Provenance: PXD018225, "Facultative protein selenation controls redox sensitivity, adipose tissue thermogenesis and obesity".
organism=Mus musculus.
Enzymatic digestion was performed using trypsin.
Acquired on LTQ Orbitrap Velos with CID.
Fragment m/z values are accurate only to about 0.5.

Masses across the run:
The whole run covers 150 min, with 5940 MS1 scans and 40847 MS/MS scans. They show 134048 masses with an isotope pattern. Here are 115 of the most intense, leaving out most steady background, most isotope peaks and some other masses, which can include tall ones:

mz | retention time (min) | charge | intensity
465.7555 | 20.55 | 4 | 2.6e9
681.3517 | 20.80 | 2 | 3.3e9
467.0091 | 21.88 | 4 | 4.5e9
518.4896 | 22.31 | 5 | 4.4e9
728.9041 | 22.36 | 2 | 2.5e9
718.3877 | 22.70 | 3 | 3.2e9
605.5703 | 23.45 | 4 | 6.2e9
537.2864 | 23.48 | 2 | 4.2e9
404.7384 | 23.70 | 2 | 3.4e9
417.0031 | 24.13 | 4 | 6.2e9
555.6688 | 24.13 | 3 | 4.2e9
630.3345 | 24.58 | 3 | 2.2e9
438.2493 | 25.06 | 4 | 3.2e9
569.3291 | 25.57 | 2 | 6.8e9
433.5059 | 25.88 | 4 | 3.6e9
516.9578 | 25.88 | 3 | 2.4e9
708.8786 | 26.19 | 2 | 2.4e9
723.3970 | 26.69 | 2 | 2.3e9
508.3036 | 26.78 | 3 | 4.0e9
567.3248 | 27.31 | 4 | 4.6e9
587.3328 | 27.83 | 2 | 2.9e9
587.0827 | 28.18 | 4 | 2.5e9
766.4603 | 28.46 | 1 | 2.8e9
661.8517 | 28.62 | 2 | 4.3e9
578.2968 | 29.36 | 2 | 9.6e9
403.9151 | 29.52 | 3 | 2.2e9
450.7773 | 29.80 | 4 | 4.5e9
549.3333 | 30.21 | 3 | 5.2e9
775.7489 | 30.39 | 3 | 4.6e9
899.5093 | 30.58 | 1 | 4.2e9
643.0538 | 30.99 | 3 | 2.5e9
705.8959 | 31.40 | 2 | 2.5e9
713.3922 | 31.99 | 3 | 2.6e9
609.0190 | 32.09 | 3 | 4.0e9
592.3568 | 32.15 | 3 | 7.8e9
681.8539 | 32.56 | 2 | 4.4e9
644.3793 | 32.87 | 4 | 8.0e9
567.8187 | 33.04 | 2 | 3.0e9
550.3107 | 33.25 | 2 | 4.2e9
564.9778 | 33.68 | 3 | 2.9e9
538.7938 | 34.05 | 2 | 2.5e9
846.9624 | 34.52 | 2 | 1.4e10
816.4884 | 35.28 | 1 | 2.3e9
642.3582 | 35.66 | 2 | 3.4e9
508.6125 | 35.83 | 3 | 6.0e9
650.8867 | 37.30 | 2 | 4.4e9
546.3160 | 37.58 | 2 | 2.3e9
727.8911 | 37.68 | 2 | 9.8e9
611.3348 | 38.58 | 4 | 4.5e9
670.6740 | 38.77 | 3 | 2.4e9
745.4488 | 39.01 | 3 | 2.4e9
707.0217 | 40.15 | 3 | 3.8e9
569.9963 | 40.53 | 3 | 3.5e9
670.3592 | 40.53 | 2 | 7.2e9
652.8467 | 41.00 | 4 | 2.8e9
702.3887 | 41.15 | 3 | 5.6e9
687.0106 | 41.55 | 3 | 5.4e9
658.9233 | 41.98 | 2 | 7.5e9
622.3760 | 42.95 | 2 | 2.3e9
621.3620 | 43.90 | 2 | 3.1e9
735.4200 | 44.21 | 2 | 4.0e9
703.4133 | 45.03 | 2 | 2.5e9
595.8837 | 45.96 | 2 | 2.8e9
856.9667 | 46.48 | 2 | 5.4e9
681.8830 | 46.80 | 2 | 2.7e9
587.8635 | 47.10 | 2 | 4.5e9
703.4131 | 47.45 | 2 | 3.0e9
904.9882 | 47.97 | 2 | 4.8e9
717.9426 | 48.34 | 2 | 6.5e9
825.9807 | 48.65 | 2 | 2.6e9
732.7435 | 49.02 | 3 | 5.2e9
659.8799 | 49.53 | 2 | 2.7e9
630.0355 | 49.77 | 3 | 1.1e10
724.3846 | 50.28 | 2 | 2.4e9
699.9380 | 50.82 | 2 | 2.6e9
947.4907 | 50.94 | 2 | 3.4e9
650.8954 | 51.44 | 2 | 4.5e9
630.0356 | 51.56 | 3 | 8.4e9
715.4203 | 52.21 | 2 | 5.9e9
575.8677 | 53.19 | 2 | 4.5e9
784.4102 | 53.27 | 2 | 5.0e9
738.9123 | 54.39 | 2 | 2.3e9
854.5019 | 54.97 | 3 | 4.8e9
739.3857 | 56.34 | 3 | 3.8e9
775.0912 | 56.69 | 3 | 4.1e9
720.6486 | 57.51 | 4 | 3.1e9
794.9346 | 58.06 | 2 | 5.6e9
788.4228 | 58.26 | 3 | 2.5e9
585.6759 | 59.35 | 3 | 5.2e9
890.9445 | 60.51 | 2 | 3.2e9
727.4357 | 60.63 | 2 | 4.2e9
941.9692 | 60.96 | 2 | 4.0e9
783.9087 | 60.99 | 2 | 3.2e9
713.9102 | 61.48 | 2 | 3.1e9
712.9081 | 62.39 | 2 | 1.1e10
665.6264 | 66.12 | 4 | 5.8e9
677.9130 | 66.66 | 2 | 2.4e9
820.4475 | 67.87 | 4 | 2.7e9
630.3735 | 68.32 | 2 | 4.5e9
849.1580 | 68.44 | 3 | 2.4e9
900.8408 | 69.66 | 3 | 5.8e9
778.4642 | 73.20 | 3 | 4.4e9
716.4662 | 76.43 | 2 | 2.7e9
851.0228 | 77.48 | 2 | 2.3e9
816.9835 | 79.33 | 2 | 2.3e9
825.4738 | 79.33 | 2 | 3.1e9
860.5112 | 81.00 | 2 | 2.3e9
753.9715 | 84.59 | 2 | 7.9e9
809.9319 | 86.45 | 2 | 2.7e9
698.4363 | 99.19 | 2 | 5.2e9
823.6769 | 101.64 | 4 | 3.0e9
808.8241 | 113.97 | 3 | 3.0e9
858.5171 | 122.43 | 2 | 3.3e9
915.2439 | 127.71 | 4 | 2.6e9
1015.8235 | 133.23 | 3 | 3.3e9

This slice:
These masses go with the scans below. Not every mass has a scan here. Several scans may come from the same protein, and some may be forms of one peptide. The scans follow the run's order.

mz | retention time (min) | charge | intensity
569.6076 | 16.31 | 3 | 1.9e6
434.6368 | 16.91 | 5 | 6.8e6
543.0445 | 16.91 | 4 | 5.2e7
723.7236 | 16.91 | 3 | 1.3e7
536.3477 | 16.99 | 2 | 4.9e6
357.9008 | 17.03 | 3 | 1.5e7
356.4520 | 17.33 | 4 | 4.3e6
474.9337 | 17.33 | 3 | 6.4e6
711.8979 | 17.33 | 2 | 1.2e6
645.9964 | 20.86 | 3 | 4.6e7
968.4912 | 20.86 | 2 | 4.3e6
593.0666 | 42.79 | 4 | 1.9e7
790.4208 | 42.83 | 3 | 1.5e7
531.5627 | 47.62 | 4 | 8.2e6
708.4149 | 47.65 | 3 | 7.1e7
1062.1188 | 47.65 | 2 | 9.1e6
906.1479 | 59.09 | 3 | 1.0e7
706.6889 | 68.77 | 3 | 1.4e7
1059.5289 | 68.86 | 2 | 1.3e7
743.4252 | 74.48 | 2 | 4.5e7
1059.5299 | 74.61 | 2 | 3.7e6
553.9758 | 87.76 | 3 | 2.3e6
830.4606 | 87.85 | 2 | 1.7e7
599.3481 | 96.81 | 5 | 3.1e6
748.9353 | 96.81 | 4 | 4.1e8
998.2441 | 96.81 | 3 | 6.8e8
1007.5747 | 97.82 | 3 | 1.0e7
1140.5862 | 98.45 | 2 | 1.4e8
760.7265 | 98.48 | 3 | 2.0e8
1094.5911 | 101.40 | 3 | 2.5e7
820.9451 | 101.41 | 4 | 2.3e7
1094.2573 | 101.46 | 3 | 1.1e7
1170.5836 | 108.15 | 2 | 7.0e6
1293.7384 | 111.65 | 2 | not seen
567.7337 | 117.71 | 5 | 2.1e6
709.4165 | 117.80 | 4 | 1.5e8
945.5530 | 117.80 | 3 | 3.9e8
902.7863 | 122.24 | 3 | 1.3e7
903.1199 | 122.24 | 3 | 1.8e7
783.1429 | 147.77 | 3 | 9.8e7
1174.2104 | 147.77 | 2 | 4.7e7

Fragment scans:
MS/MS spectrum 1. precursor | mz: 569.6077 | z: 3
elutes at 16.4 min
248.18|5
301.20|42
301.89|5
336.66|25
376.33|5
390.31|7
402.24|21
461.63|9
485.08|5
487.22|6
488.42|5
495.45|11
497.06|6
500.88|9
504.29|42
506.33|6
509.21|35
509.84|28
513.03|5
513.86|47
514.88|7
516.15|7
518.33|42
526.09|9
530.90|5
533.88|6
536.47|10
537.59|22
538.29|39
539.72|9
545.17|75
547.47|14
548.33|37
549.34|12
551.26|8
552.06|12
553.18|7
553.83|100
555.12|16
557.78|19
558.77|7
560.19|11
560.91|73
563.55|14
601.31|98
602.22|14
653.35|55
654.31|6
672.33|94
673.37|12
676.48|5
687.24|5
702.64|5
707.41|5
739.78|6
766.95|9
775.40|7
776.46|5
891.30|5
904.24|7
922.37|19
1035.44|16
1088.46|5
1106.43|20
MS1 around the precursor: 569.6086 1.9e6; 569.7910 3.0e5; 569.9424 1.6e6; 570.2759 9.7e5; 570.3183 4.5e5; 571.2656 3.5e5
Annotated peaks:
y4 390.31
y5 +N 504.29
y6 +P 601.31
y7 +A 672.33
y7^2+ 336.66
y10^2+ +NTI 500.88
y13^2+ +IHC[+125.0477] 739.78
b5 707.41
b7 +NT 922.37
b7^2+ 461.63
b8 +I 1035.44
b8^2+ 518.33
b9 +A 1106.43
b9^2+ 553.83
b14^2+ 766.95
y5-17 487.22
b8-18^2+ 509.21
b9-18 1088.46
y6^2+ or y3-18 301.20
precursor-18^3+ 563.55
y7 isotope 673.37
Sequences that fit:
* NNIHC[+125.0477]NTIAPNAGSR (almost certain)
Source protein: Peroxisomal multifunctional enzyme type 2 (Hsd17b4, P51660)

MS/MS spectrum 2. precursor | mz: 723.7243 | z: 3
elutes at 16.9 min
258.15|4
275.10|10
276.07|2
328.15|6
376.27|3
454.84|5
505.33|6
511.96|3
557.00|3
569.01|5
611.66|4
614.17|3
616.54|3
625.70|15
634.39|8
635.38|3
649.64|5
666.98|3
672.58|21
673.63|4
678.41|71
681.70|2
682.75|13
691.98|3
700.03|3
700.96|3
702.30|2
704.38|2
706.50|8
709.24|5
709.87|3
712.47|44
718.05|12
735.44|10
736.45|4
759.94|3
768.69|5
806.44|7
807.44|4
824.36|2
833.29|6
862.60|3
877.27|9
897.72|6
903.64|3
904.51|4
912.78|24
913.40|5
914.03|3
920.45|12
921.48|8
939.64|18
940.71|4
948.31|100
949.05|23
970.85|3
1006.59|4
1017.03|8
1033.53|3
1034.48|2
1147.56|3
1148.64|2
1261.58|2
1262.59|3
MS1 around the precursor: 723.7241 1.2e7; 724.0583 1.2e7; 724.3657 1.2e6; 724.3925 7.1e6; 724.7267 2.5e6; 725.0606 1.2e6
Annotated peaks:
y1 +K[+229.1629] 376.27
y2 +E 505.33
y3 +E 634.39
y4 +T 735.44
y5 +A 806.44
y6 +N 920.45
y7 +L 1033.53
y8 +N 1147.56
y9 +N 1261.58
b9^2+ 625.70
b10^2+ +N 682.75
y3 isotope 635.38
y4 isotope 736.45
y5 isotope 807.44
y6 isotope 921.48
y7 isotope 1034.48
y8 isotope 1148.64
Sequences that fit:
* [+229.1629]-HHAAYVNNLNATEEK[+229.1629] (almost certain)
Source protein: Superoxide dismutase [Mn], mitochondrial (Sod2, P09671)

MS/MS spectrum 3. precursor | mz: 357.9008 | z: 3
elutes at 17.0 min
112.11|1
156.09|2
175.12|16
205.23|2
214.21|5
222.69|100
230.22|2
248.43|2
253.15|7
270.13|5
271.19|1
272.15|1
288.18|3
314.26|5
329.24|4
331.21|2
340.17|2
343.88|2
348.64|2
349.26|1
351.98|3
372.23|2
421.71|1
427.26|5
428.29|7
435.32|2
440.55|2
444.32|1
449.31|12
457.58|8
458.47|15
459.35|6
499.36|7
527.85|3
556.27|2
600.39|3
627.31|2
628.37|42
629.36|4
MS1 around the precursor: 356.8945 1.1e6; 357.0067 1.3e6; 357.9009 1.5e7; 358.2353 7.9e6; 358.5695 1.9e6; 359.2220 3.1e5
Annotated peaks:
y1 +R 175.12
y3^2+ +IR 222.69
b1 +[+229.1629]-V 329.24
b2 +V 428.29
b3 +A 499.36
b4 +E 628.37
b6^2+ +IR 449.31
y3-17 427.26
y4-17 556.27
b4 isotope 629.36
Sequences that fit:
* [+229.1629]-VVAEIRR (almost certain)
Source protein: Peroxisomal multifunctional enzyme type 2 (Hsd17b4, P51660)

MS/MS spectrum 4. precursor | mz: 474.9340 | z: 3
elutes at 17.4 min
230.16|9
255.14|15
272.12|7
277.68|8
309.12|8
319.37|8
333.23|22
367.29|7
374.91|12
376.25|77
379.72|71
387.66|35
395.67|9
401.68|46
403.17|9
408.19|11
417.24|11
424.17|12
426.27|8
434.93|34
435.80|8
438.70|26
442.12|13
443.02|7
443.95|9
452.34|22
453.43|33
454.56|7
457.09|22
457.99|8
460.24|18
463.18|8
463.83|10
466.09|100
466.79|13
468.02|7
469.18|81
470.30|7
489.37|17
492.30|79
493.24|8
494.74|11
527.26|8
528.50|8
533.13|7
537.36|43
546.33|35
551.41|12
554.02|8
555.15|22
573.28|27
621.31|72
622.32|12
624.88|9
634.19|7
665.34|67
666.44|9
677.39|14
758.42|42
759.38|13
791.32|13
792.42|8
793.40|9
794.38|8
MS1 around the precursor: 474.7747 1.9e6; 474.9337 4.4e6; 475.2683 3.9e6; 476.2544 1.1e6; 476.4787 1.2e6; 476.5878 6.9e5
Annotated peaks:
y4 492.30
y5 +E 621.31
y6 +H 758.42
y6^2+ 379.72
y7^2+ +Q 443.95
b1 +[+229.1629]-H 367.29
b2 +G 424.17
b3 +L 537.36
b4 +Q 665.34
b4^2+ 333.23
b5^2+ +H 401.68
b6^2+ +E 466.09
b7^2+ +G 494.74
b8^2+ +I 551.41
b9^2+ +F 624.88
y3-18 or b9^3+ 417.24
precursor-18^3+ 469.18
y4 isotope 493.24
y5 isotope 622.32
b4 isotope 666.44
y6 isotope 759.38
Sequences that fit:
* [+229.1629]-HGLQHEGIFR (almost certain)
Source protein: SLIT-ROBO Rho GTPase-activating protein 2 (Srgap2, Q91Z67)

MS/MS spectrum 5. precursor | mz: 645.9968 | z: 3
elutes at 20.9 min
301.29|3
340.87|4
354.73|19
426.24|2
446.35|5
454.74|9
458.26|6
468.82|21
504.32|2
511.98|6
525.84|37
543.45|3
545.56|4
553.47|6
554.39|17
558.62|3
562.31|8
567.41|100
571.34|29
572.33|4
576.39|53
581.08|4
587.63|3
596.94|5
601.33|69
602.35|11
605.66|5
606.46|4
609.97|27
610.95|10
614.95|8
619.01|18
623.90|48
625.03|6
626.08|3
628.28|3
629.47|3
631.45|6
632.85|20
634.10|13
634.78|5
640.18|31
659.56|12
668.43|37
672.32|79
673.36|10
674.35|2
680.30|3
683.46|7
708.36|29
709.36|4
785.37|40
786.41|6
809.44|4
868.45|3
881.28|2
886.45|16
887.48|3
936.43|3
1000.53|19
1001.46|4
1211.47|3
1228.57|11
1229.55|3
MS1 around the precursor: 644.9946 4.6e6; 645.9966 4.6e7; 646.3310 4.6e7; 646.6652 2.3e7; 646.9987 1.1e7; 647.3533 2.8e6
Relative to scan 1, this peptide measures about 229.17 Da heavier. Shared peaks include scan 1's y5, y6 and y7. Shifted by that mass, divided by the ion's charge: that scan's b5 to 936.43, b7^2+ to 576.39, b8^2+ to 632.85, b9^2+ to 668.43.
Annotated peaks:
y5 504.32
y6 +P 601.33
y7 +A 672.32
y8 +I 785.37
y9 +T 886.45
y10 +N 1000.53
y11 +C[+125.0477] 1228.57
y11^2+ 614.95
y12^2+ +H 683.46
b2 +[+229.1629]-NN 458.26
b3 +I 571.34
b4 +H 708.36
b4^2+ 354.73
b5 +C[+125.0477] 936.43
b5^2+ 468.82
b6^2+ +N 525.84
b7^2+ +T 576.39
b8^2+ +I 632.85
b9^2+ +A 668.43
b12^2+ +PNA 809.44
y9-18 868.45
b3-17 554.39
b7-18^2+ 567.41
b8-18^2+ 623.90
b9-18^2+ 659.56
precursor-18^3+ 640.18
b3 isotope 572.33
y6 isotope 602.35
y7 isotope 673.36
b4 isotope 709.36
y8 isotope 786.41
y9 isotope 887.48
y10 isotope 1001.46
y11 isotope 1229.55
Sequences that fit:
* [+229.1629]-NNIHC[+125.0477]NTIAPNAGSR (almost certain)
Source protein: Peroxisomal multifunctional enzyme type 2 (Hsd17b4, P51660)

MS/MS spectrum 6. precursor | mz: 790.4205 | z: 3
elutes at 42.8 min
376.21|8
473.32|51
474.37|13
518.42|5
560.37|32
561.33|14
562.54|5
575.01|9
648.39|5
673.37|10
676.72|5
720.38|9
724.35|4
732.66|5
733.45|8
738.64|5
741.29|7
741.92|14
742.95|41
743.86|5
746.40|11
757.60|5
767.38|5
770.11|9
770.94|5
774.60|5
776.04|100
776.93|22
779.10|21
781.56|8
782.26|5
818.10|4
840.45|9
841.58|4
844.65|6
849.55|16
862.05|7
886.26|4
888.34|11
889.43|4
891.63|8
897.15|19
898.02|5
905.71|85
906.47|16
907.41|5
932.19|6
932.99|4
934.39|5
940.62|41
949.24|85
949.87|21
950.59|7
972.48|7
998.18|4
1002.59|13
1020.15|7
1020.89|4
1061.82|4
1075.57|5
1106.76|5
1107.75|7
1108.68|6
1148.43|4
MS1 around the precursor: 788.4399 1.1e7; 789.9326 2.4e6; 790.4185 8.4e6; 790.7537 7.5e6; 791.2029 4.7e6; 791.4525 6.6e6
Annotated peaks:
y1 +K[+229.1629] 376.21
y2 +P 473.32
y3 +S 560.37
y4 +L 673.37
b9 934.39
b11^2+ +TI 575.01
b12^2+ +F 648.39
b16^2+ 905.71
b17^2+ +S 949.24
y13-18^2+ 891.63
y2 isotope 474.37
y3 isotope 561.33
Sequences that fit:
* FNGGGHINHTIFWTNLSPK[+229.1629] (almost certain)
Source protein: Superoxide dismutase [Mn], mitochondrial (Sod2, P09671)

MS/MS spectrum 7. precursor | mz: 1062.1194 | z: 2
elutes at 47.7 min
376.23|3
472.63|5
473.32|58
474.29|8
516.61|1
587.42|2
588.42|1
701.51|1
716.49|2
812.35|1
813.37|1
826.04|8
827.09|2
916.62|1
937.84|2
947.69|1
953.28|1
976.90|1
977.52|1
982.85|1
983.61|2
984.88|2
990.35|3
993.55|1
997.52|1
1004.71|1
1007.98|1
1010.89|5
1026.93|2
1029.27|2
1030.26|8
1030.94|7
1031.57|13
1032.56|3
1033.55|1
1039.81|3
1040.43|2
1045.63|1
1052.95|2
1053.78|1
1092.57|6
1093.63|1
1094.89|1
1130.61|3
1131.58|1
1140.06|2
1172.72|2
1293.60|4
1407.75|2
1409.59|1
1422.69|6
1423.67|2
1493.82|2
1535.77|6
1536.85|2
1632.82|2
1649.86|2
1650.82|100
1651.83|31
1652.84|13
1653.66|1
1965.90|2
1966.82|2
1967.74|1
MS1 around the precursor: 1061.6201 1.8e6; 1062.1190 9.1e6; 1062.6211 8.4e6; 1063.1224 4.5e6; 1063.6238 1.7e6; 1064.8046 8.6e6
Annotated peaks:
y1 +K[+229.1629] 376.23
y2 +P 473.32
y7 1092.57
b5 1031.57
b6 +V 1130.61
b7 +Y 1293.60
b8 +E 1422.69
b9 +L 1535.77
b10 +D 1650.82
b10^2+ 826.04
b10-18 1632.82
y2 isotope 474.29
b5 isotope 1032.56
y7 isotope 1093.63
b6 isotope 1131.58
b8 isotope 1423.67
b9 isotope 1536.85
b10 isotope 1651.83
Sequences that fit:
* [+229.1629]-K[+229.1629]ESLDVYELDPK[+229.1629] (almost certain)
Source protein: Acid ceramidase (Asah1, Q9WV54)

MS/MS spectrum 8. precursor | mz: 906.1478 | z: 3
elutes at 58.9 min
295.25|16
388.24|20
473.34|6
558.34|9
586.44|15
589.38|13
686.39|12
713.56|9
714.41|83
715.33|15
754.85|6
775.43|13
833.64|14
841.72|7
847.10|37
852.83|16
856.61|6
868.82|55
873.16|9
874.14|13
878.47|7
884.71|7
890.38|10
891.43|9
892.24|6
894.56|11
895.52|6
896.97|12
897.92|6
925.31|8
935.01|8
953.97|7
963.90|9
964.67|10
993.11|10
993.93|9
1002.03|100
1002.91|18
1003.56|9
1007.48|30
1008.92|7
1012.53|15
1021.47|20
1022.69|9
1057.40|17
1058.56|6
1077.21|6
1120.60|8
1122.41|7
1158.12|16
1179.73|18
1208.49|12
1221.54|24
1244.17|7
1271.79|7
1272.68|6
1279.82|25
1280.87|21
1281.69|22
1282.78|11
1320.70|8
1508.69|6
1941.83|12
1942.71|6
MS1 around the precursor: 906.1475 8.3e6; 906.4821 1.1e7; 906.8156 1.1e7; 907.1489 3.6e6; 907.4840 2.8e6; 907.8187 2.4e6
Annotated peaks:
y3 +K[+229.1629]GR 589.38
y3^2+ 295.25
y5 +AD 775.43
y5^2+ 388.24
y6 +D 890.38
y7 +M 1021.47
y8 +V 1120.60
y9 +T 1221.54
y10 +V 1320.70
y12 +GM 1508.69
y12^2+ 754.85
y14^2+ +PV 852.83
y16^2+ +NS 953.97
y17^2+ +P 1002.03
y19^2+ +LQ 1122.41
y20^2+ +N 1179.73
b2 +[+229.1629]-EN 473.34
b3 +L 586.44
b4 +Q 714.41
b7 +PNS 1012.53
b9 +PV 1208.49
b16 1941.83
b17^2+ +A 1007.48
b20^2+ +DK[+229.1629]G 1271.79
y7-18 1003.56
y17-18^2+ 993.11
a3 558.34
y4-18 or a4 686.39
b4 isotope 715.33
b16 isotope 1942.71
Sequences that fit:
* [+229.1629]-ENLQPNSPVGMVTVMDADK[+229.1629]GR (almost certain)
Source protein: Protocadherin 7 (Pcdh7, A0A0A6YY83)

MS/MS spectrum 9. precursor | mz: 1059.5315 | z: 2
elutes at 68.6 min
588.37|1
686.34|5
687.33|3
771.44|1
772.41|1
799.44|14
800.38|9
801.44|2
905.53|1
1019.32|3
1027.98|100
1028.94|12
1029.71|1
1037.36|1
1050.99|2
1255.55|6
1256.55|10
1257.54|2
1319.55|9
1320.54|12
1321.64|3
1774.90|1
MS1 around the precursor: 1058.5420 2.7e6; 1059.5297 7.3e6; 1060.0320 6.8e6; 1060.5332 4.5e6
Annotated peaks:
y5 588.37
y12 1319.55
b3 +[+229.1629]-DC[+125.0477]L 686.34
b4 +I 799.44
a4 771.44
b4 isotope 800.38
Sequences that fit:
* [+229.1629]-DC[+125.0477]LIPM[+15.9949]GITSENVAER (highly likely)
Source protein: 3-ketoacyl-CoA thiolase B, peroxisomal (Acaa1b, Q8VCH0)

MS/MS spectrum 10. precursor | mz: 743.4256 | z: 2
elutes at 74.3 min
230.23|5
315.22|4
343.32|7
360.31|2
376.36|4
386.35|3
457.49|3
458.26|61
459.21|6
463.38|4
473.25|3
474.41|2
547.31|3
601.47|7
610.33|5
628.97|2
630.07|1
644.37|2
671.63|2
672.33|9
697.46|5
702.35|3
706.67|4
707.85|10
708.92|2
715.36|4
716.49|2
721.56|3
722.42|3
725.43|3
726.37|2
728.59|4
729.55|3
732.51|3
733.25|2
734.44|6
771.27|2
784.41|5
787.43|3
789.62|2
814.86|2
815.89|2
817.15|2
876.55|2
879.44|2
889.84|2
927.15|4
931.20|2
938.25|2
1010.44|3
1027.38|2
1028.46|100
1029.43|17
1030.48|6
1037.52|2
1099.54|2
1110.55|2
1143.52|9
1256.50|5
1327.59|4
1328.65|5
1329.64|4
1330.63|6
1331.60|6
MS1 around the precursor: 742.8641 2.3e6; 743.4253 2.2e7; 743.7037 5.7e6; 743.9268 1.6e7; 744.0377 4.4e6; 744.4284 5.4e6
Annotated peaks:
y1 +K[+229.1629] 376.36
y2 +S 463.38
y3 +F 610.33
y4 +S 697.46
y5 +S 784.41
y7 +PF 1028.46
y8 +D 1143.52
b1 +[+229.1629]-L 343.32
b2 +D 458.26
b4 +PF 702.35
b6 +SS 876.55
b8 +FS 1110.55
y7-18 1010.44
a1 315.22
precursor-18^2+ 734.44
b2 isotope 459.21
y7 isotope 1029.43
Sequences that fit:
* [+229.1629]-LDPFSSFSK[+229.1629] (almost certain)
Source protein: Protein CASP (Cux1, Q9JJB6)

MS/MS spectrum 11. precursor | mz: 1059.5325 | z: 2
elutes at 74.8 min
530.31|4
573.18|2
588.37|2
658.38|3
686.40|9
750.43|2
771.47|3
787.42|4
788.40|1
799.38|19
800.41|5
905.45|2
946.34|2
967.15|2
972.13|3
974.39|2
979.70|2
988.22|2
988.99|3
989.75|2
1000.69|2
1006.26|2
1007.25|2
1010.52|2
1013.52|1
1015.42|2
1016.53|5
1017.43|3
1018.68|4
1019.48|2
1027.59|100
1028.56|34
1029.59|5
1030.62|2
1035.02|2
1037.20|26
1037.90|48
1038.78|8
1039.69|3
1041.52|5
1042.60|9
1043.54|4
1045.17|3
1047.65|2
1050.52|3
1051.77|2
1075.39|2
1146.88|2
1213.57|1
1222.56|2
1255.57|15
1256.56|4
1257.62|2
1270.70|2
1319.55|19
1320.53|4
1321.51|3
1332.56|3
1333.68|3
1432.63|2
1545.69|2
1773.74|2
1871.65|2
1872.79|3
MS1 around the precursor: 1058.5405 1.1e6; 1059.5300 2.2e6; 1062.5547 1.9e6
Same precursor as scan 9, but 6 min later. Recurring here: that scan's b3, b4, y5 and y12.
Annotated peaks:
y5 588.37
y9 1018.68
y10 +G 1075.39
y12 +PM[+15.9949] 1319.55
b2 +[+229.1629]-DC[+125.0477] 573.18
b3 +L 686.40
b4 +I 799.38
y7-17 787.42
a3 658.38
a4 771.47
a6 1015.42
precursor-18^2+ 1050.52
y7-17 isotope 788.40
b4 isotope 800.41
y9 isotope 1019.48
y12 isotope 1320.53
Sequences that fit:
* [+229.1629]-DC[+125.0477]LIPM[+15.9949]GITSENVAER (highly likely)
Source protein: 3-ketoacyl-CoA thiolase B, peroxisomal (Acaa1b, Q8VCH0)

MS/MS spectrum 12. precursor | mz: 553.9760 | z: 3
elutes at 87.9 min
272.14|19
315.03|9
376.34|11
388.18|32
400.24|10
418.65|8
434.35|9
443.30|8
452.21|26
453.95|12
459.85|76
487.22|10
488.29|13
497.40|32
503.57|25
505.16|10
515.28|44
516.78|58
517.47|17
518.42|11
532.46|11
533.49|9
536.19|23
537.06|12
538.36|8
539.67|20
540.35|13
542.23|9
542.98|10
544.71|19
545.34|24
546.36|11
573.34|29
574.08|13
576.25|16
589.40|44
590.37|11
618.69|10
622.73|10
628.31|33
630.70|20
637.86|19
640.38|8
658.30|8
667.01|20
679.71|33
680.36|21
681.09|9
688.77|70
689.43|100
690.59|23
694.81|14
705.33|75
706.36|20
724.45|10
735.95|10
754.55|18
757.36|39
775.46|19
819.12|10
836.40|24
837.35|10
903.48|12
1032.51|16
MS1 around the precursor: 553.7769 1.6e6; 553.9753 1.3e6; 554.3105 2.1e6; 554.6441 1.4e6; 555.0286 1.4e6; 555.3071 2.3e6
Annotated peaks:
y2 +PR 272.14
y3 +Q 400.24
y4 +D 515.28
y5 +L 628.31
y6 +E 757.36
y8^2+ +WQ 536.19
b3 +[+229.1629]-VLF 589.40
b4 +W 775.46
b4^2+ 388.18
b5 +Q 903.48
b5^2+ 452.21
b6 +E 1032.51
b6^2+ 516.78
b7^2+ +L 573.34
b9^2+ +DQ 694.81
y7^2+ or b5-18^2+ 443.30
b3 isotope 590.37
Sequences that fit:
* [+229.1629]-VLFWQELDQPR (almost certain)
Source protein: Low-density lipoprotein receptor-related protein 6 (Lrp6, O88572)

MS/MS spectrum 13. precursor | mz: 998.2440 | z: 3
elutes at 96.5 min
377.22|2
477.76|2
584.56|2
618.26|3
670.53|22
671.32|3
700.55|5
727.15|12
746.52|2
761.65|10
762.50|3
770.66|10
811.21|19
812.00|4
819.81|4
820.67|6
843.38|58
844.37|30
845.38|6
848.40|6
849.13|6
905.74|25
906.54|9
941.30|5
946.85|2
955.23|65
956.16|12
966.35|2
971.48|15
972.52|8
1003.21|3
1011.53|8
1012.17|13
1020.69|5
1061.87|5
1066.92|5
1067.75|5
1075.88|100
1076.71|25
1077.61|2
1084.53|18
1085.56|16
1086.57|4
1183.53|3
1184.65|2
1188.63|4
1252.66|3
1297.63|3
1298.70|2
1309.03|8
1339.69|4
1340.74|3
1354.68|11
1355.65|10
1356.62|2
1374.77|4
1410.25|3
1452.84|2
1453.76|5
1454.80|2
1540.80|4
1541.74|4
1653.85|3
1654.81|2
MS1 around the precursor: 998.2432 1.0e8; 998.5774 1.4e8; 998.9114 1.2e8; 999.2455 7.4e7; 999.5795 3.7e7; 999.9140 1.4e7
Annotated peaks:
y3 +MAR 377.22
y6 +GAI 618.26
y8 +GA 746.52
y9 +P 843.38
y10 +Q 971.48
y11 +L 1084.53
y12 +V 1183.53
y13 +N 1297.63
y14 +G 1354.68
y15 +V 1453.76
y16 +S 1540.80
y17 +I 1653.85
b2 +[+229.1629]-LK[+229.1629] 700.55
b8 1339.69
b8^2+ 670.53
b9 +I 1452.84
b12^2+ +SVG 848.40
b13^2+ +N 905.74
b14^2+ +V 955.23
b15^2+ +L 1011.53
b16^2+ +Q 1075.88
b22^2+ 1309.03
b11-18^2+ 811.21
b9^2+ or y15^2+ 727.15
b10-18^2+ or y16-18^2+ 761.65
b10^2+ or y16^2+ 770.66
y9 isotope 844.37
y10 isotope 972.52
y11 isotope 1085.56
y12 isotope 1184.65
y13 isotope 1298.70
b8 isotope 1340.74
y14 isotope 1355.65
y15 isotope 1454.80
y16 isotope 1541.74
y17 isotope 1654.81
Sequences that fit:
* [+229.1629]-LK[+229.1629]PEQLGDISVGNVLQPGAGAIMAR (almost certain)
Source protein: 3-ketoacyl-CoA thiolase B, peroxisomal (Acaa1b, Q8VCH0)

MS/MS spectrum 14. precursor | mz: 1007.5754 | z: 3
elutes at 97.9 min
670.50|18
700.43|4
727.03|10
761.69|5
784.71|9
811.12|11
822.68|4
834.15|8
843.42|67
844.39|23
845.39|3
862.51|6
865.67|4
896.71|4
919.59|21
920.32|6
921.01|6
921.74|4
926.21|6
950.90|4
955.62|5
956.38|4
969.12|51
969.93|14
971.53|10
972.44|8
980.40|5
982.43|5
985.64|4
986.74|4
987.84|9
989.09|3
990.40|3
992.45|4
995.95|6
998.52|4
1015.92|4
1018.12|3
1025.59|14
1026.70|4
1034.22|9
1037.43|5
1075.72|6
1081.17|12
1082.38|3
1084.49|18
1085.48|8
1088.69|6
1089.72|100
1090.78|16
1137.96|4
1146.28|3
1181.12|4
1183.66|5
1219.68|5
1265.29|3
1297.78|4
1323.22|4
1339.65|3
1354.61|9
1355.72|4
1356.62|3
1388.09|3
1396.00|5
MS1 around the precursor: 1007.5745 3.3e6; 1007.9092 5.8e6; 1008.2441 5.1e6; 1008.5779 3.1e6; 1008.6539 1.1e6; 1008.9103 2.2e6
Relative to scan 13, this peptide measures about 27.99 Da heavier. Recurring here: scan 13's b2, b8^2+, y9, y10, y11, y12, y13 and y14. Shifted by that mass, divided by the ion's charge: scan 13's b12^2+ to 862.51, b13^2+ to 919.59, b14^2+ to 969.12, b15^2+ to 1025.59, b16^2+ to 1089.72.
Annotated peaks:
y9 843.42
y10 +Q 971.53
y11 +L 1084.49
y12 +V 1183.66
y13 +N 1297.78
y14 +G 1354.61
b2 +[+229.1629]-LK[+229.1629] 700.43
b8^2+ 670.50
b9^2+ +I 727.03
b11^2+ +S[+27.9949]V 834.15
b12^2+ +G 862.51
b13^2+ +N 919.59
b14^2+ +V 969.12
b15^2+ +L 1025.59
b16^2+ +Q 1089.72
y16^2+ or b10^2+ 784.71
y9 isotope 844.39
y11 isotope 1085.48
y14 isotope 1355.72
Sequences that fit:
* [+229.1629]-LK[+229.1629]PEQLGDIS[+27.9949]VGNVLQPGAGAIMAR (more likely than not)
Source protein: 3-ketoacyl-CoA thiolase B, peroxisomal (Acaa1b, Q8VCH0), if the peptide is right

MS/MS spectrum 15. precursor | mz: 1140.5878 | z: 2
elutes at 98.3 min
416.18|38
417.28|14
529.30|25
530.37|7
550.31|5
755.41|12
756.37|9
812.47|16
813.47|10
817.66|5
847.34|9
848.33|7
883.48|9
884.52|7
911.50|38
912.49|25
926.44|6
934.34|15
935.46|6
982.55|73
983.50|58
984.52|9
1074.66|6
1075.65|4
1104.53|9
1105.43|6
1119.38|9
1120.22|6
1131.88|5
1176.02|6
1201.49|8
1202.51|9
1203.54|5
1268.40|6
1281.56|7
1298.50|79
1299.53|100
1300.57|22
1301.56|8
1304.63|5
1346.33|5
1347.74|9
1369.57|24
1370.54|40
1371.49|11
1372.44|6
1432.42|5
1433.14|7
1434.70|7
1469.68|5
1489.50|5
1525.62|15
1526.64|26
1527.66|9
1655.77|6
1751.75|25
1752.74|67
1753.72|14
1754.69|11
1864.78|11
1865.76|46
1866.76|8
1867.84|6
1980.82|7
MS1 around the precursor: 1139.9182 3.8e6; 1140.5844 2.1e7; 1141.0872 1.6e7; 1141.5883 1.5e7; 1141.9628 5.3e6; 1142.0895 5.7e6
Annotated peaks:
y3 +FC[+125.0477]R 550.31
y6 +PAE 847.34
y7 +S 934.34
y9 +GL 1104.53
y10 +P 1201.49
y11 +P 1298.50
y12 +A 1369.57
y14 +GV 1525.62
y16 +PE 1751.75
y17 +L 1864.78
b2 +[+229.1629]-AD 416.18
b3 +L 529.30
b5 +PE 755.41
b6 +G 812.47
b7 +V 911.50
b8 +A 982.55
y11-17 1281.56
a7 883.48
b2 isotope 417.28
b3 isotope 530.37
b6 isotope 813.47
b7 isotope 912.49
y7 isotope 935.46
b8 isotope 983.50
y9 isotope 1105.43
Sequences that fit:
* [+229.1629]-ADLPEGVAPPGLSPAEFC[+125.0477]R (almost certain)
Source protein: Mitochondrial Rho GTPase 2 (Rhot2, Q8JZN7)

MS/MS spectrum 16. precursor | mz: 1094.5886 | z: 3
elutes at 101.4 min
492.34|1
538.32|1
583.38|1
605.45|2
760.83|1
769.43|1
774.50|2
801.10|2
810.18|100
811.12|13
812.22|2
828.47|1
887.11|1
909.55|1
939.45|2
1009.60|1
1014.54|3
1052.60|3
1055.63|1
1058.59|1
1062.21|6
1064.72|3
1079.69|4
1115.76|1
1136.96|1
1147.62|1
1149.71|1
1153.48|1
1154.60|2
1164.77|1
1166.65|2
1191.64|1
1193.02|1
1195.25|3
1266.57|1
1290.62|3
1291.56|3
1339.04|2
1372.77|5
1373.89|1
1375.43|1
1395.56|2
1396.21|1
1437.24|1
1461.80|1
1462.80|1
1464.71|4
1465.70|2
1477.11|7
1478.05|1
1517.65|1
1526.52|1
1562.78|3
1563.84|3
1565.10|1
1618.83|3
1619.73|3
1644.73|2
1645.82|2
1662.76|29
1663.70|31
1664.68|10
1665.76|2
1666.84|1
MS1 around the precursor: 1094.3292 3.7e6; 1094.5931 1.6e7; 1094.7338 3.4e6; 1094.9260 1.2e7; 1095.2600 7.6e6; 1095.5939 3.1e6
Annotated peaks:
y9 1052.60
y13 1464.71
y15 +PT 1662.76
y24^2+ 1339.04
y26^2+ +YI 1477.11
b3 +[+229.1629]-VYI 605.45
b12^2+ 810.18
b23^2+ 1372.77
y15-17 1645.82
y13 isotope 1465.70
y15 isotope 1663.70
Sequences that fit:
* [+229.1629]-VYIYLQ[+0.9840]RPAGIDPTPTLTLTGQDEFSR (more likely than not)
* [+229.1629]-VYIYLQR[+0.9840]PAGIDPTPTLTLTGQDEFSR (less likely)
Source protein: Integrin alpha-5 (Itga5, P11688), if the peptide is right

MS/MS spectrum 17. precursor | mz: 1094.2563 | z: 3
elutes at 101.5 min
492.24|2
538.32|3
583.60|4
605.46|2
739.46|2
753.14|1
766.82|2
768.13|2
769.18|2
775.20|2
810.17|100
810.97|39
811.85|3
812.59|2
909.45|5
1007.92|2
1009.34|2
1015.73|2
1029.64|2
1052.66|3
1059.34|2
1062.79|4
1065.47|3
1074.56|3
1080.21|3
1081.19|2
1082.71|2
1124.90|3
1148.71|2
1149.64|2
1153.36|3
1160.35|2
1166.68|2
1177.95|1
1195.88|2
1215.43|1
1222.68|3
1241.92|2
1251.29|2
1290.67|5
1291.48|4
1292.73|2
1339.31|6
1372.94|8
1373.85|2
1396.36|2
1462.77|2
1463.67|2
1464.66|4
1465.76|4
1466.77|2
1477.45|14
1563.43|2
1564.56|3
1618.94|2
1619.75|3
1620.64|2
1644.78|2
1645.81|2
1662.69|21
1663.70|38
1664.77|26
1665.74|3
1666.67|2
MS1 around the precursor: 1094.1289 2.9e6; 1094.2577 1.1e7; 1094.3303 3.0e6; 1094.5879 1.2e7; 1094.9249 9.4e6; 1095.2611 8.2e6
Annotated peaks:
y4 538.32
y10 1153.36
y13 +PTL 1464.66
y15 +PT 1662.69
b3 +[+229.1629]-VYI 605.46
b12^2+ 810.17
y15-17 1645.81
y13 isotope 1465.76
Sequences that fit:
* [+229.1629]-VYIYLQRPAGIDPTPTLTLTGQDEFSR (highly likely)
Source protein: Integrin alpha-5 (Itga5, P11688)

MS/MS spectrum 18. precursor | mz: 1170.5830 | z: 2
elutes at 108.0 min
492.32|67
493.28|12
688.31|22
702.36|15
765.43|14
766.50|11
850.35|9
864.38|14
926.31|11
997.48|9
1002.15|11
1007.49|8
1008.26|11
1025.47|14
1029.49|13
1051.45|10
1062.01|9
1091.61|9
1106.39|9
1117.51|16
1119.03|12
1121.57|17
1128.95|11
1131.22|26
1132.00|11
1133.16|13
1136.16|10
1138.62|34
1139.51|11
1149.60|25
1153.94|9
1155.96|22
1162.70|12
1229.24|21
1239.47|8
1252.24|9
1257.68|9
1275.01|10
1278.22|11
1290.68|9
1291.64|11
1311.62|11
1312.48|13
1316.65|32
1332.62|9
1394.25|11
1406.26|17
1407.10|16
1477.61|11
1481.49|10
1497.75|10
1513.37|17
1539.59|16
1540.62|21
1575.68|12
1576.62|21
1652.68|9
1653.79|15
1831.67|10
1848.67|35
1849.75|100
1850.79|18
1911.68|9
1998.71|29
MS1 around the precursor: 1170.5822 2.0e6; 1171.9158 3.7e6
Annotated peaks:
y4 492.32
y7 +SAD 765.43
y8 +V 864.38
y12 1311.62
y13 +C[+125.0477] 1539.59
y14 +L 1652.68
b5 688.31
b7 +LC[+125.0477] 1029.49
b10 +SSS 1290.68
b12 +WV 1575.68
b15 +SAD 1848.67
b15-17 1831.67
y4 isotope 493.28
Sequences that fit:
* [+229.1629]-LSGSNLC[+125.0477]SSSWVSADGFLR (highly likely)
Source protein: Pre-mRNA-processing factor 40 homolog A (Prpf40a, Q9R1C7)

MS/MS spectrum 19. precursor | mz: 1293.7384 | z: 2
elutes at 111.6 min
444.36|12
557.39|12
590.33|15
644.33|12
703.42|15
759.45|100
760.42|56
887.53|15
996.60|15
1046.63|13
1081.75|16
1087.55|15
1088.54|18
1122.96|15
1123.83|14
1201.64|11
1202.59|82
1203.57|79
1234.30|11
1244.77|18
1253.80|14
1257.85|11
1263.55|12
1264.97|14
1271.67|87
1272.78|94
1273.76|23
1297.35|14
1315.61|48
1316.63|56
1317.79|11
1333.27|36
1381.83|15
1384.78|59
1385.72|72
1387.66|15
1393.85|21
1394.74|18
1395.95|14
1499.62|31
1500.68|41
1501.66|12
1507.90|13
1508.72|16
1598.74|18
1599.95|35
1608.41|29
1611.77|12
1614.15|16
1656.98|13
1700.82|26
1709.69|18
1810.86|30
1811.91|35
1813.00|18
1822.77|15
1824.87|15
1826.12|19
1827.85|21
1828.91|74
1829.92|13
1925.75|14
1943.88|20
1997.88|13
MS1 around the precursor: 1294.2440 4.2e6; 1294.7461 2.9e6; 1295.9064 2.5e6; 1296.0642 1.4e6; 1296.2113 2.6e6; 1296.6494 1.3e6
Annotated peaks:
y3 +TLK[+229.1629] 590.33
y4 +I 703.42
y9 1271.67
y10 +I 1384.78
y11 +D 1499.62
y12 +V 1598.74
y14 +QT 1827.85
b2 +[+229.1629]-TI 444.36
b3 +L 557.39
b4 +S 644.33
b5 +N[+0.9840] 759.45
b6 +Q 887.53
b8 +TV 1087.55
b9 +D 1202.59
b10 +I 1315.61
b5 isotope 760.42
Sequences that fit:
* [+229.1629]-TILSN[+0.9840]QTVDIPENVEITLK[+229.1629] (highly likely)
Source protein: Large ribosomal subunit protein uL6 (Rpl9, P51410)

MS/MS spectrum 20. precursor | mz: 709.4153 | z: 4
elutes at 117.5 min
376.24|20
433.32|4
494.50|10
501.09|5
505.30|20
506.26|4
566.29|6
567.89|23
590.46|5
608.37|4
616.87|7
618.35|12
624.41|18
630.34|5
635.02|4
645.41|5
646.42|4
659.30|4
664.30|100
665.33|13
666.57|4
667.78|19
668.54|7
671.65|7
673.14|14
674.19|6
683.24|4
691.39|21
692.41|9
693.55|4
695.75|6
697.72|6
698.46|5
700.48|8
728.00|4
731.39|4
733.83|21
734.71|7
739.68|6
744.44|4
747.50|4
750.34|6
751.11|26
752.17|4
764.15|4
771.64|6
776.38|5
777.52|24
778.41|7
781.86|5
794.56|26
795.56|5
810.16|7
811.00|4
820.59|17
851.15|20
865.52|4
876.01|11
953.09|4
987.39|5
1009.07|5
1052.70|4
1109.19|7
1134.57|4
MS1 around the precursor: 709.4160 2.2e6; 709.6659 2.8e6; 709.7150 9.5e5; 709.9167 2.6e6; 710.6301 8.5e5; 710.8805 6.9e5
Annotated peaks:
y1 +K[+229.1629] 376.24
y2 +E 505.30
y3 +L 618.35
y4 +L 731.39
y9^2+ 751.11
y10^2+ +S 794.56
y11^2+ +L 851.15
b3 +[+229.1629]-VNF 590.46
b7 987.39
b7^2+ 494.50
b8 +F 1134.57
b9^2+ +L 624.41
b10^2+ +S 667.78
b14^2+ 1009.07
b15^2+ +S 1052.70
b16^2+ +L 1109.19
y11^3+ or b8^2+ 567.89
y2 isotope 506.26
Sequences that fit:
* [+229.1629]-VNFPENGFLSPDK[+229.1629]LSLLEK[+229.1629] (almost certain)
Source protein: DnaJ homolog subfamily A member 1 (Dnaja1, P63037)

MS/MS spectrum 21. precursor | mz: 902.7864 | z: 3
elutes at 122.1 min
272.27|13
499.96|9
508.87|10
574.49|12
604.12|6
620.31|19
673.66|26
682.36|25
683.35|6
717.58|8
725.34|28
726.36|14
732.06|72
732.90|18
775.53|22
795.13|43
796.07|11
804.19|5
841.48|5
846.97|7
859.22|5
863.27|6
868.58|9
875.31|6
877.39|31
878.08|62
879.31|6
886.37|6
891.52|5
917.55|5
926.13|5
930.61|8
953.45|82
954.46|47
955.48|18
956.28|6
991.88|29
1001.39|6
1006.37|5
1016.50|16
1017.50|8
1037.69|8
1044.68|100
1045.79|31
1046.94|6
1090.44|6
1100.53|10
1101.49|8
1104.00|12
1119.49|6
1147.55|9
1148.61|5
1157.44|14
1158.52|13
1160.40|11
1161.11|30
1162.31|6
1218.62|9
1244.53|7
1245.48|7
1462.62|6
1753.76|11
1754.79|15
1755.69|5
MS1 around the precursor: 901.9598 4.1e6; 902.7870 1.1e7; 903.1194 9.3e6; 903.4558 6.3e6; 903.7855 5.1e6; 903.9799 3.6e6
Annotated peaks:
y2 +PR 272.27
y6 725.34
y8 +PM 953.45
y9 +F 1100.53
y10 +G 1157.44
y11 +S 1244.53
b7 1016.50
b7^2+ 508.87
b8 +M 1147.55
b8^2+ 574.49
b10^2+ +SE 682.36
b11 +V 1462.62
b11^2+ 732.06
b12^2+ +S 775.53
b14 +GF 1753.76
b14^2+ 877.39
b15^2+ +P 926.13
b16^2+ +M 991.88
b18^2+ +PQ 1104.00
b19^2+ +L 1160.40
y16-18^2+ 886.37
y18-18^2+ 1001.39
b13-18^2+ 795.13
b14-18^2+ 868.58
a8 1119.49
y6 isotope 726.36
y8 isotope 954.46
b7 isotope 1017.50
y9 isotope 1101.49
b8 isotope 1148.61
y11 isotope 1245.48
Sequences that fit:
* [+229.1629]-QTEVETVMSEVSGFPMPQLDPR (highly likely)
Source protein: Bystin (Bysl, O54825)

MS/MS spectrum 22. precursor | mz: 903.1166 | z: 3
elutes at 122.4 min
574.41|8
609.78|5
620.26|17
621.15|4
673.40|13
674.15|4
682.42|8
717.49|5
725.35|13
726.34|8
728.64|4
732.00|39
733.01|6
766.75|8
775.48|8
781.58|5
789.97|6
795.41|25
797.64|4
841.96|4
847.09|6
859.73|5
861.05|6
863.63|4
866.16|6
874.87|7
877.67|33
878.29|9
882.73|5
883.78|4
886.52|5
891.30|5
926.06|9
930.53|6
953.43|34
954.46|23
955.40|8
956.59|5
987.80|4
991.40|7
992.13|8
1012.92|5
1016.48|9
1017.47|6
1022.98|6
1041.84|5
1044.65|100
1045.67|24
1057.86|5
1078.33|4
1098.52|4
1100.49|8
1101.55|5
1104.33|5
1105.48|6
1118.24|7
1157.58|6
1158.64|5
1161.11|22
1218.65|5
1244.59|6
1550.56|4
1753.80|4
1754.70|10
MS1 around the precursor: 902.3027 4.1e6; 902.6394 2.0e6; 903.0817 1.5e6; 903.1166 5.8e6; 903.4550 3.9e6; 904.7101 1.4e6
Annotated peaks:
y6 725.35
y8 +PM 953.43
y9 +F 1100.49
y10 +G 1157.58
y11 +S 1244.59
b11^2+ 732.00
b12 +S 1550.56
b14 +GF 1754.70
b14^2+ 877.67
b16^2+ +PM 992.13
b19^2+ +PQL 1161.11
b13-18^2+ 795.41
y6 isotope 726.34
y8 isotope 954.46
y9 isotope 1101.55
y10 isotope 1158.64
Sequences that fit:
* [+229.1629]-Q[+0.9840]TEVETVMSEVSGFPMPQLDPR (less likely)
* [+229.1629]-QTEVETVMSEVSGFPMPQLDPR selected as M+1 (less likely)
* [+229.1629]-QTEVETVMSEVSGFPMPQ[+0.9840]LDPR (less likely)
Source protein: Bystin (Bysl, O54825)

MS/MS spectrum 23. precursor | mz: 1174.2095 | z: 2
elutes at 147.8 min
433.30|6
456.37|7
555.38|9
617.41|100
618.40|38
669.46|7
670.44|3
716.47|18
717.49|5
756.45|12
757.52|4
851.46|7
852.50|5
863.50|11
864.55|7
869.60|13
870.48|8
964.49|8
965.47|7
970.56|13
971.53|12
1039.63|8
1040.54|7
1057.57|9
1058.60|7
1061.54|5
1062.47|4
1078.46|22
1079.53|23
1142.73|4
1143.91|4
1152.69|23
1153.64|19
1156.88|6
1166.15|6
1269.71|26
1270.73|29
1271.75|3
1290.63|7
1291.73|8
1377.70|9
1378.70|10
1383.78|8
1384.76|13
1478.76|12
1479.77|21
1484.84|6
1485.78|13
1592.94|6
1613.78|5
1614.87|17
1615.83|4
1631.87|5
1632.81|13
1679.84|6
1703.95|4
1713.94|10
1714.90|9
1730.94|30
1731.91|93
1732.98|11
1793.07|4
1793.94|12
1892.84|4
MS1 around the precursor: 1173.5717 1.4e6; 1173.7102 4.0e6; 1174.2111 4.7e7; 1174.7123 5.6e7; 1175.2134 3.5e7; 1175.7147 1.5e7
Annotated peaks:
y2 +GK[+229.1629] 433.30
y4 +PS 617.41
y5 +V 716.47
y6 +F 863.50
y7 +T 964.49
y8 +N 1078.46
y10 +LV 1290.63
y11 +S 1377.70
y12 +T 1478.76
y15 +NSI 1793.07
b2 +[+229.1629]-IL 456.37
b3 +V 555.38
b4 +N 669.46
b5 +S 756.45
b6 +I 869.60
b7 +T 970.56
b8 +S 1057.57
b10 +LV 1269.71
b11 +N 1383.78
b12 +T 1484.84
b13 +F 1631.87
b14 +V 1730.94
y8-17 1061.54
b6-18 851.46
b8-18 1039.63
b9-18 1152.69
b13-18 1613.78
b13-17 1614.87
b14-17 1713.94
a9 1142.73
y4 isotope 618.40
b4 isotope 670.44
y5 isotope 717.49
b5 isotope 757.52
y6 isotope 864.55
b6 isotope 870.48
b8 isotope 1058.60
y8-17 isotope 1062.47
y11 isotope 1378.70
b13-17 isotope 1615.83
b14-17 isotope 1714.90
Sequences that fit:
* [+229.1629]-ILVNSITSLVNTFVPSGK[+229.1629] (almost certain)
Source protein: Acid ceramidase (Asah1, Q9WV54)

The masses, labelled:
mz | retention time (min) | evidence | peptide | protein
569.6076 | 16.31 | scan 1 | NNIHC[+125.0477]NTIAPNAGSR | Hsd17b4
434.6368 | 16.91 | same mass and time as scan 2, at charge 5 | [+229.1629]-HHAAYVNNLNATEEK[+229.1629] | Sod2
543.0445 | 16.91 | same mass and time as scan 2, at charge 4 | [+229.1629]-HHAAYVNNLNATEEK[+229.1629] | Sod2
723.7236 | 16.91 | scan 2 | [+229.1629]-HHAAYVNNLNATEEK[+229.1629] | Sod2
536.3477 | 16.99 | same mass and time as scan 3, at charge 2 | [+229.1629]-VVAEIRR | Hsd17b4
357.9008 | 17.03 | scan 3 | [+229.1629]-VVAEIRR | Hsd17b4
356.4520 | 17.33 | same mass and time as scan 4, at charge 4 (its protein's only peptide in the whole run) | [+229.1629]-HGLQHEGIFR | Srgap2 (rests on one peptide)
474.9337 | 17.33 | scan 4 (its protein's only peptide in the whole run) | [+229.1629]-HGLQHEGIFR | Srgap2 (rests on one peptide)
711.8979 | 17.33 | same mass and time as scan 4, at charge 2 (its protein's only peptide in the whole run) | [+229.1629]-HGLQHEGIFR | Srgap2 (rests on one peptide)
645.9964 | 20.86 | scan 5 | [+229.1629]-NNIHC[+125.0477]NTIAPNAGSR | Hsd17b4
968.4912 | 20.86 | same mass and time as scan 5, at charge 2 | [+229.1629]-NNIHC[+125.0477]NTIAPNAGSR | Hsd17b4
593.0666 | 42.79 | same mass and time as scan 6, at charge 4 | FNGGGHINHTIFWTNLSPK[+229.1629] | Sod2
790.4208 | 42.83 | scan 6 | FNGGGHINHTIFWTNLSPK[+229.1629] | Sod2
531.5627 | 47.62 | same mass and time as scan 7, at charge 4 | [+229.1629]-K[+229.1629]ESLDVYELDPK[+229.1629] | Asah1
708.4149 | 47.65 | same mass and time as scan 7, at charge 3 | [+229.1629]-K[+229.1629]ESLDVYELDPK[+229.1629] | Asah1
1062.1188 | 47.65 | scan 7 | [+229.1629]-K[+229.1629]ESLDVYELDPK[+229.1629] | Asah1
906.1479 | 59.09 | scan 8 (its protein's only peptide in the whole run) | [+229.1629]-ENLQPNSPVGMVTVMDADK[+229.1629]GR | Pcdh7 (rests on one peptide)
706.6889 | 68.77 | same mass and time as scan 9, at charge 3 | [+229.1629]-DC[+125.0477]LIPM[+15.9949]GITSENVAER | Acaa1b
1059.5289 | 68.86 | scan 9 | [+229.1629]-DC[+125.0477]LIPM[+15.9949]GITSENVAER | Acaa1b
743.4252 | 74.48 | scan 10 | [+229.1629]-LDPFSSFSK[+229.1629] | Cux1
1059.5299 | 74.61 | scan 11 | [+229.1629]-DC[+125.0477]LIPM[+15.9949]GITSENVAER | Acaa1b
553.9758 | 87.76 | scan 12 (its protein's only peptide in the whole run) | [+229.1629]-VLFWQELDQPR | Lrp6 (rests on one peptide)
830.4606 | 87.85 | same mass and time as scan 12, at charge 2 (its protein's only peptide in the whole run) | [+229.1629]-VLFWQELDQPR | Lrp6 (rests on one peptide)
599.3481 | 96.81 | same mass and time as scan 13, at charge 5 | [+229.1629]-LK[+229.1629]PEQLGDISVGNVLQPGAGAIMAR | Acaa1b
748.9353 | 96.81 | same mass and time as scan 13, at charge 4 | [+229.1629]-LK[+229.1629]PEQLGDISVGNVLQPGAGAIMAR | Acaa1b
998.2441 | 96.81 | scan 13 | [+229.1629]-LK[+229.1629]PEQLGDISVGNVLQPGAGAIMAR | Acaa1b
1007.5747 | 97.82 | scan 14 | [+229.1629]-LK[+229.1629]PEQLGDIS[+27.9949]VGNVLQPGAGAIMAR (uncertain) | Acaa1b, if the peptide is right
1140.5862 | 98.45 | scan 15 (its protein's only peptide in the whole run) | [+229.1629]-ADLPEGVAPPGLSPAEFC[+125.0477]R | Rhot2 (rests on one peptide)
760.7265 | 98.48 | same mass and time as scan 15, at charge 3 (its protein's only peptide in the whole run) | [+229.1629]-ADLPEGVAPPGLSPAEFC[+125.0477]R | Rhot2 (rests on one peptide)
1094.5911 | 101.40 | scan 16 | [+229.1629]-VYIYLQ[+0.9840]RPAGIDPTPTLTLTGQDEFSR (uncertain) | Itga5, if the peptide is right
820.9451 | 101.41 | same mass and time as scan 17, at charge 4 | [+229.1629]-VYIYLQRPAGIDPTPTLTLTGQDEFSR | Itga5
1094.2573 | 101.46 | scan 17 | [+229.1629]-VYIYLQRPAGIDPTPTLTLTGQDEFSR | Itga5
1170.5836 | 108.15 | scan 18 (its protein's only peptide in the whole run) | [+229.1629]-LSGSNLC[+125.0477]SSSWVSADGFLR | Prpf40a (rests on one peptide)
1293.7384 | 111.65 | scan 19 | [+229.1629]-TILSN[+0.9840]QTVDIPENVEITLK[+229.1629] | Rpl9
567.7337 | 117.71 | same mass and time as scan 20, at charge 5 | [+229.1629]-VNFPENGFLSPDK[+229.1629]LSLLEK[+229.1629] | Dnaja1
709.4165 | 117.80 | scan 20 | [+229.1629]-VNFPENGFLSPDK[+229.1629]LSLLEK[+229.1629] | Dnaja1
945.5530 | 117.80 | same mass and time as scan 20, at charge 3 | [+229.1629]-VNFPENGFLSPDK[+229.1629]LSLLEK[+229.1629] | Dnaja1
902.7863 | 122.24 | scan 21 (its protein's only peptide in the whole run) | [+229.1629]-QTEVETVMSEVSGFPMPQLDPR | Bysl (rests on one peptide)
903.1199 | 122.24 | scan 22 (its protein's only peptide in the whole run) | [+229.1629]-Q[+0.9840]TEVETVMSEVSGFPMPQLDPR (modification uncertain) | Bysl (rests on one peptide)
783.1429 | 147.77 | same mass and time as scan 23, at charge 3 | [+229.1629]-ILVNSITSLVNTFVPSGK[+229.1629] | Asah1
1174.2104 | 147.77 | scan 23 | [+229.1629]-ILVNSITSLVNTFVPSGK[+229.1629] | Asah1

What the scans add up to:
- Scans 1, 3 and 5: 2 peptides of Peroxisomal multifunctional enzyme type 2 (Hsd17b4, P51660). These scans cover residues 58-64 and 185-199 of its 735 residues.
- Scans 2 and 6: 2 peptides of Superoxide dismutase [Mn], mitochondrial (Sod2, P09671). These scans cover residues 54-68 and 90-108 of its 222 residues.
- Scans 7 and 23: 2 peptides of Acid ceramidase (Asah1, Q9WV54). These scans cover residues 74-91 and 298-309 of its 394 residues.
- Scans 9, 11 and 13: 2 peptides of 3-ketoacyl-CoA thiolase B, peroxisomal (Acaa1b, Q8VCH0). These scans cover residues 78-102 and 176-191 of its 424 residues. Scan 14 may belong here too.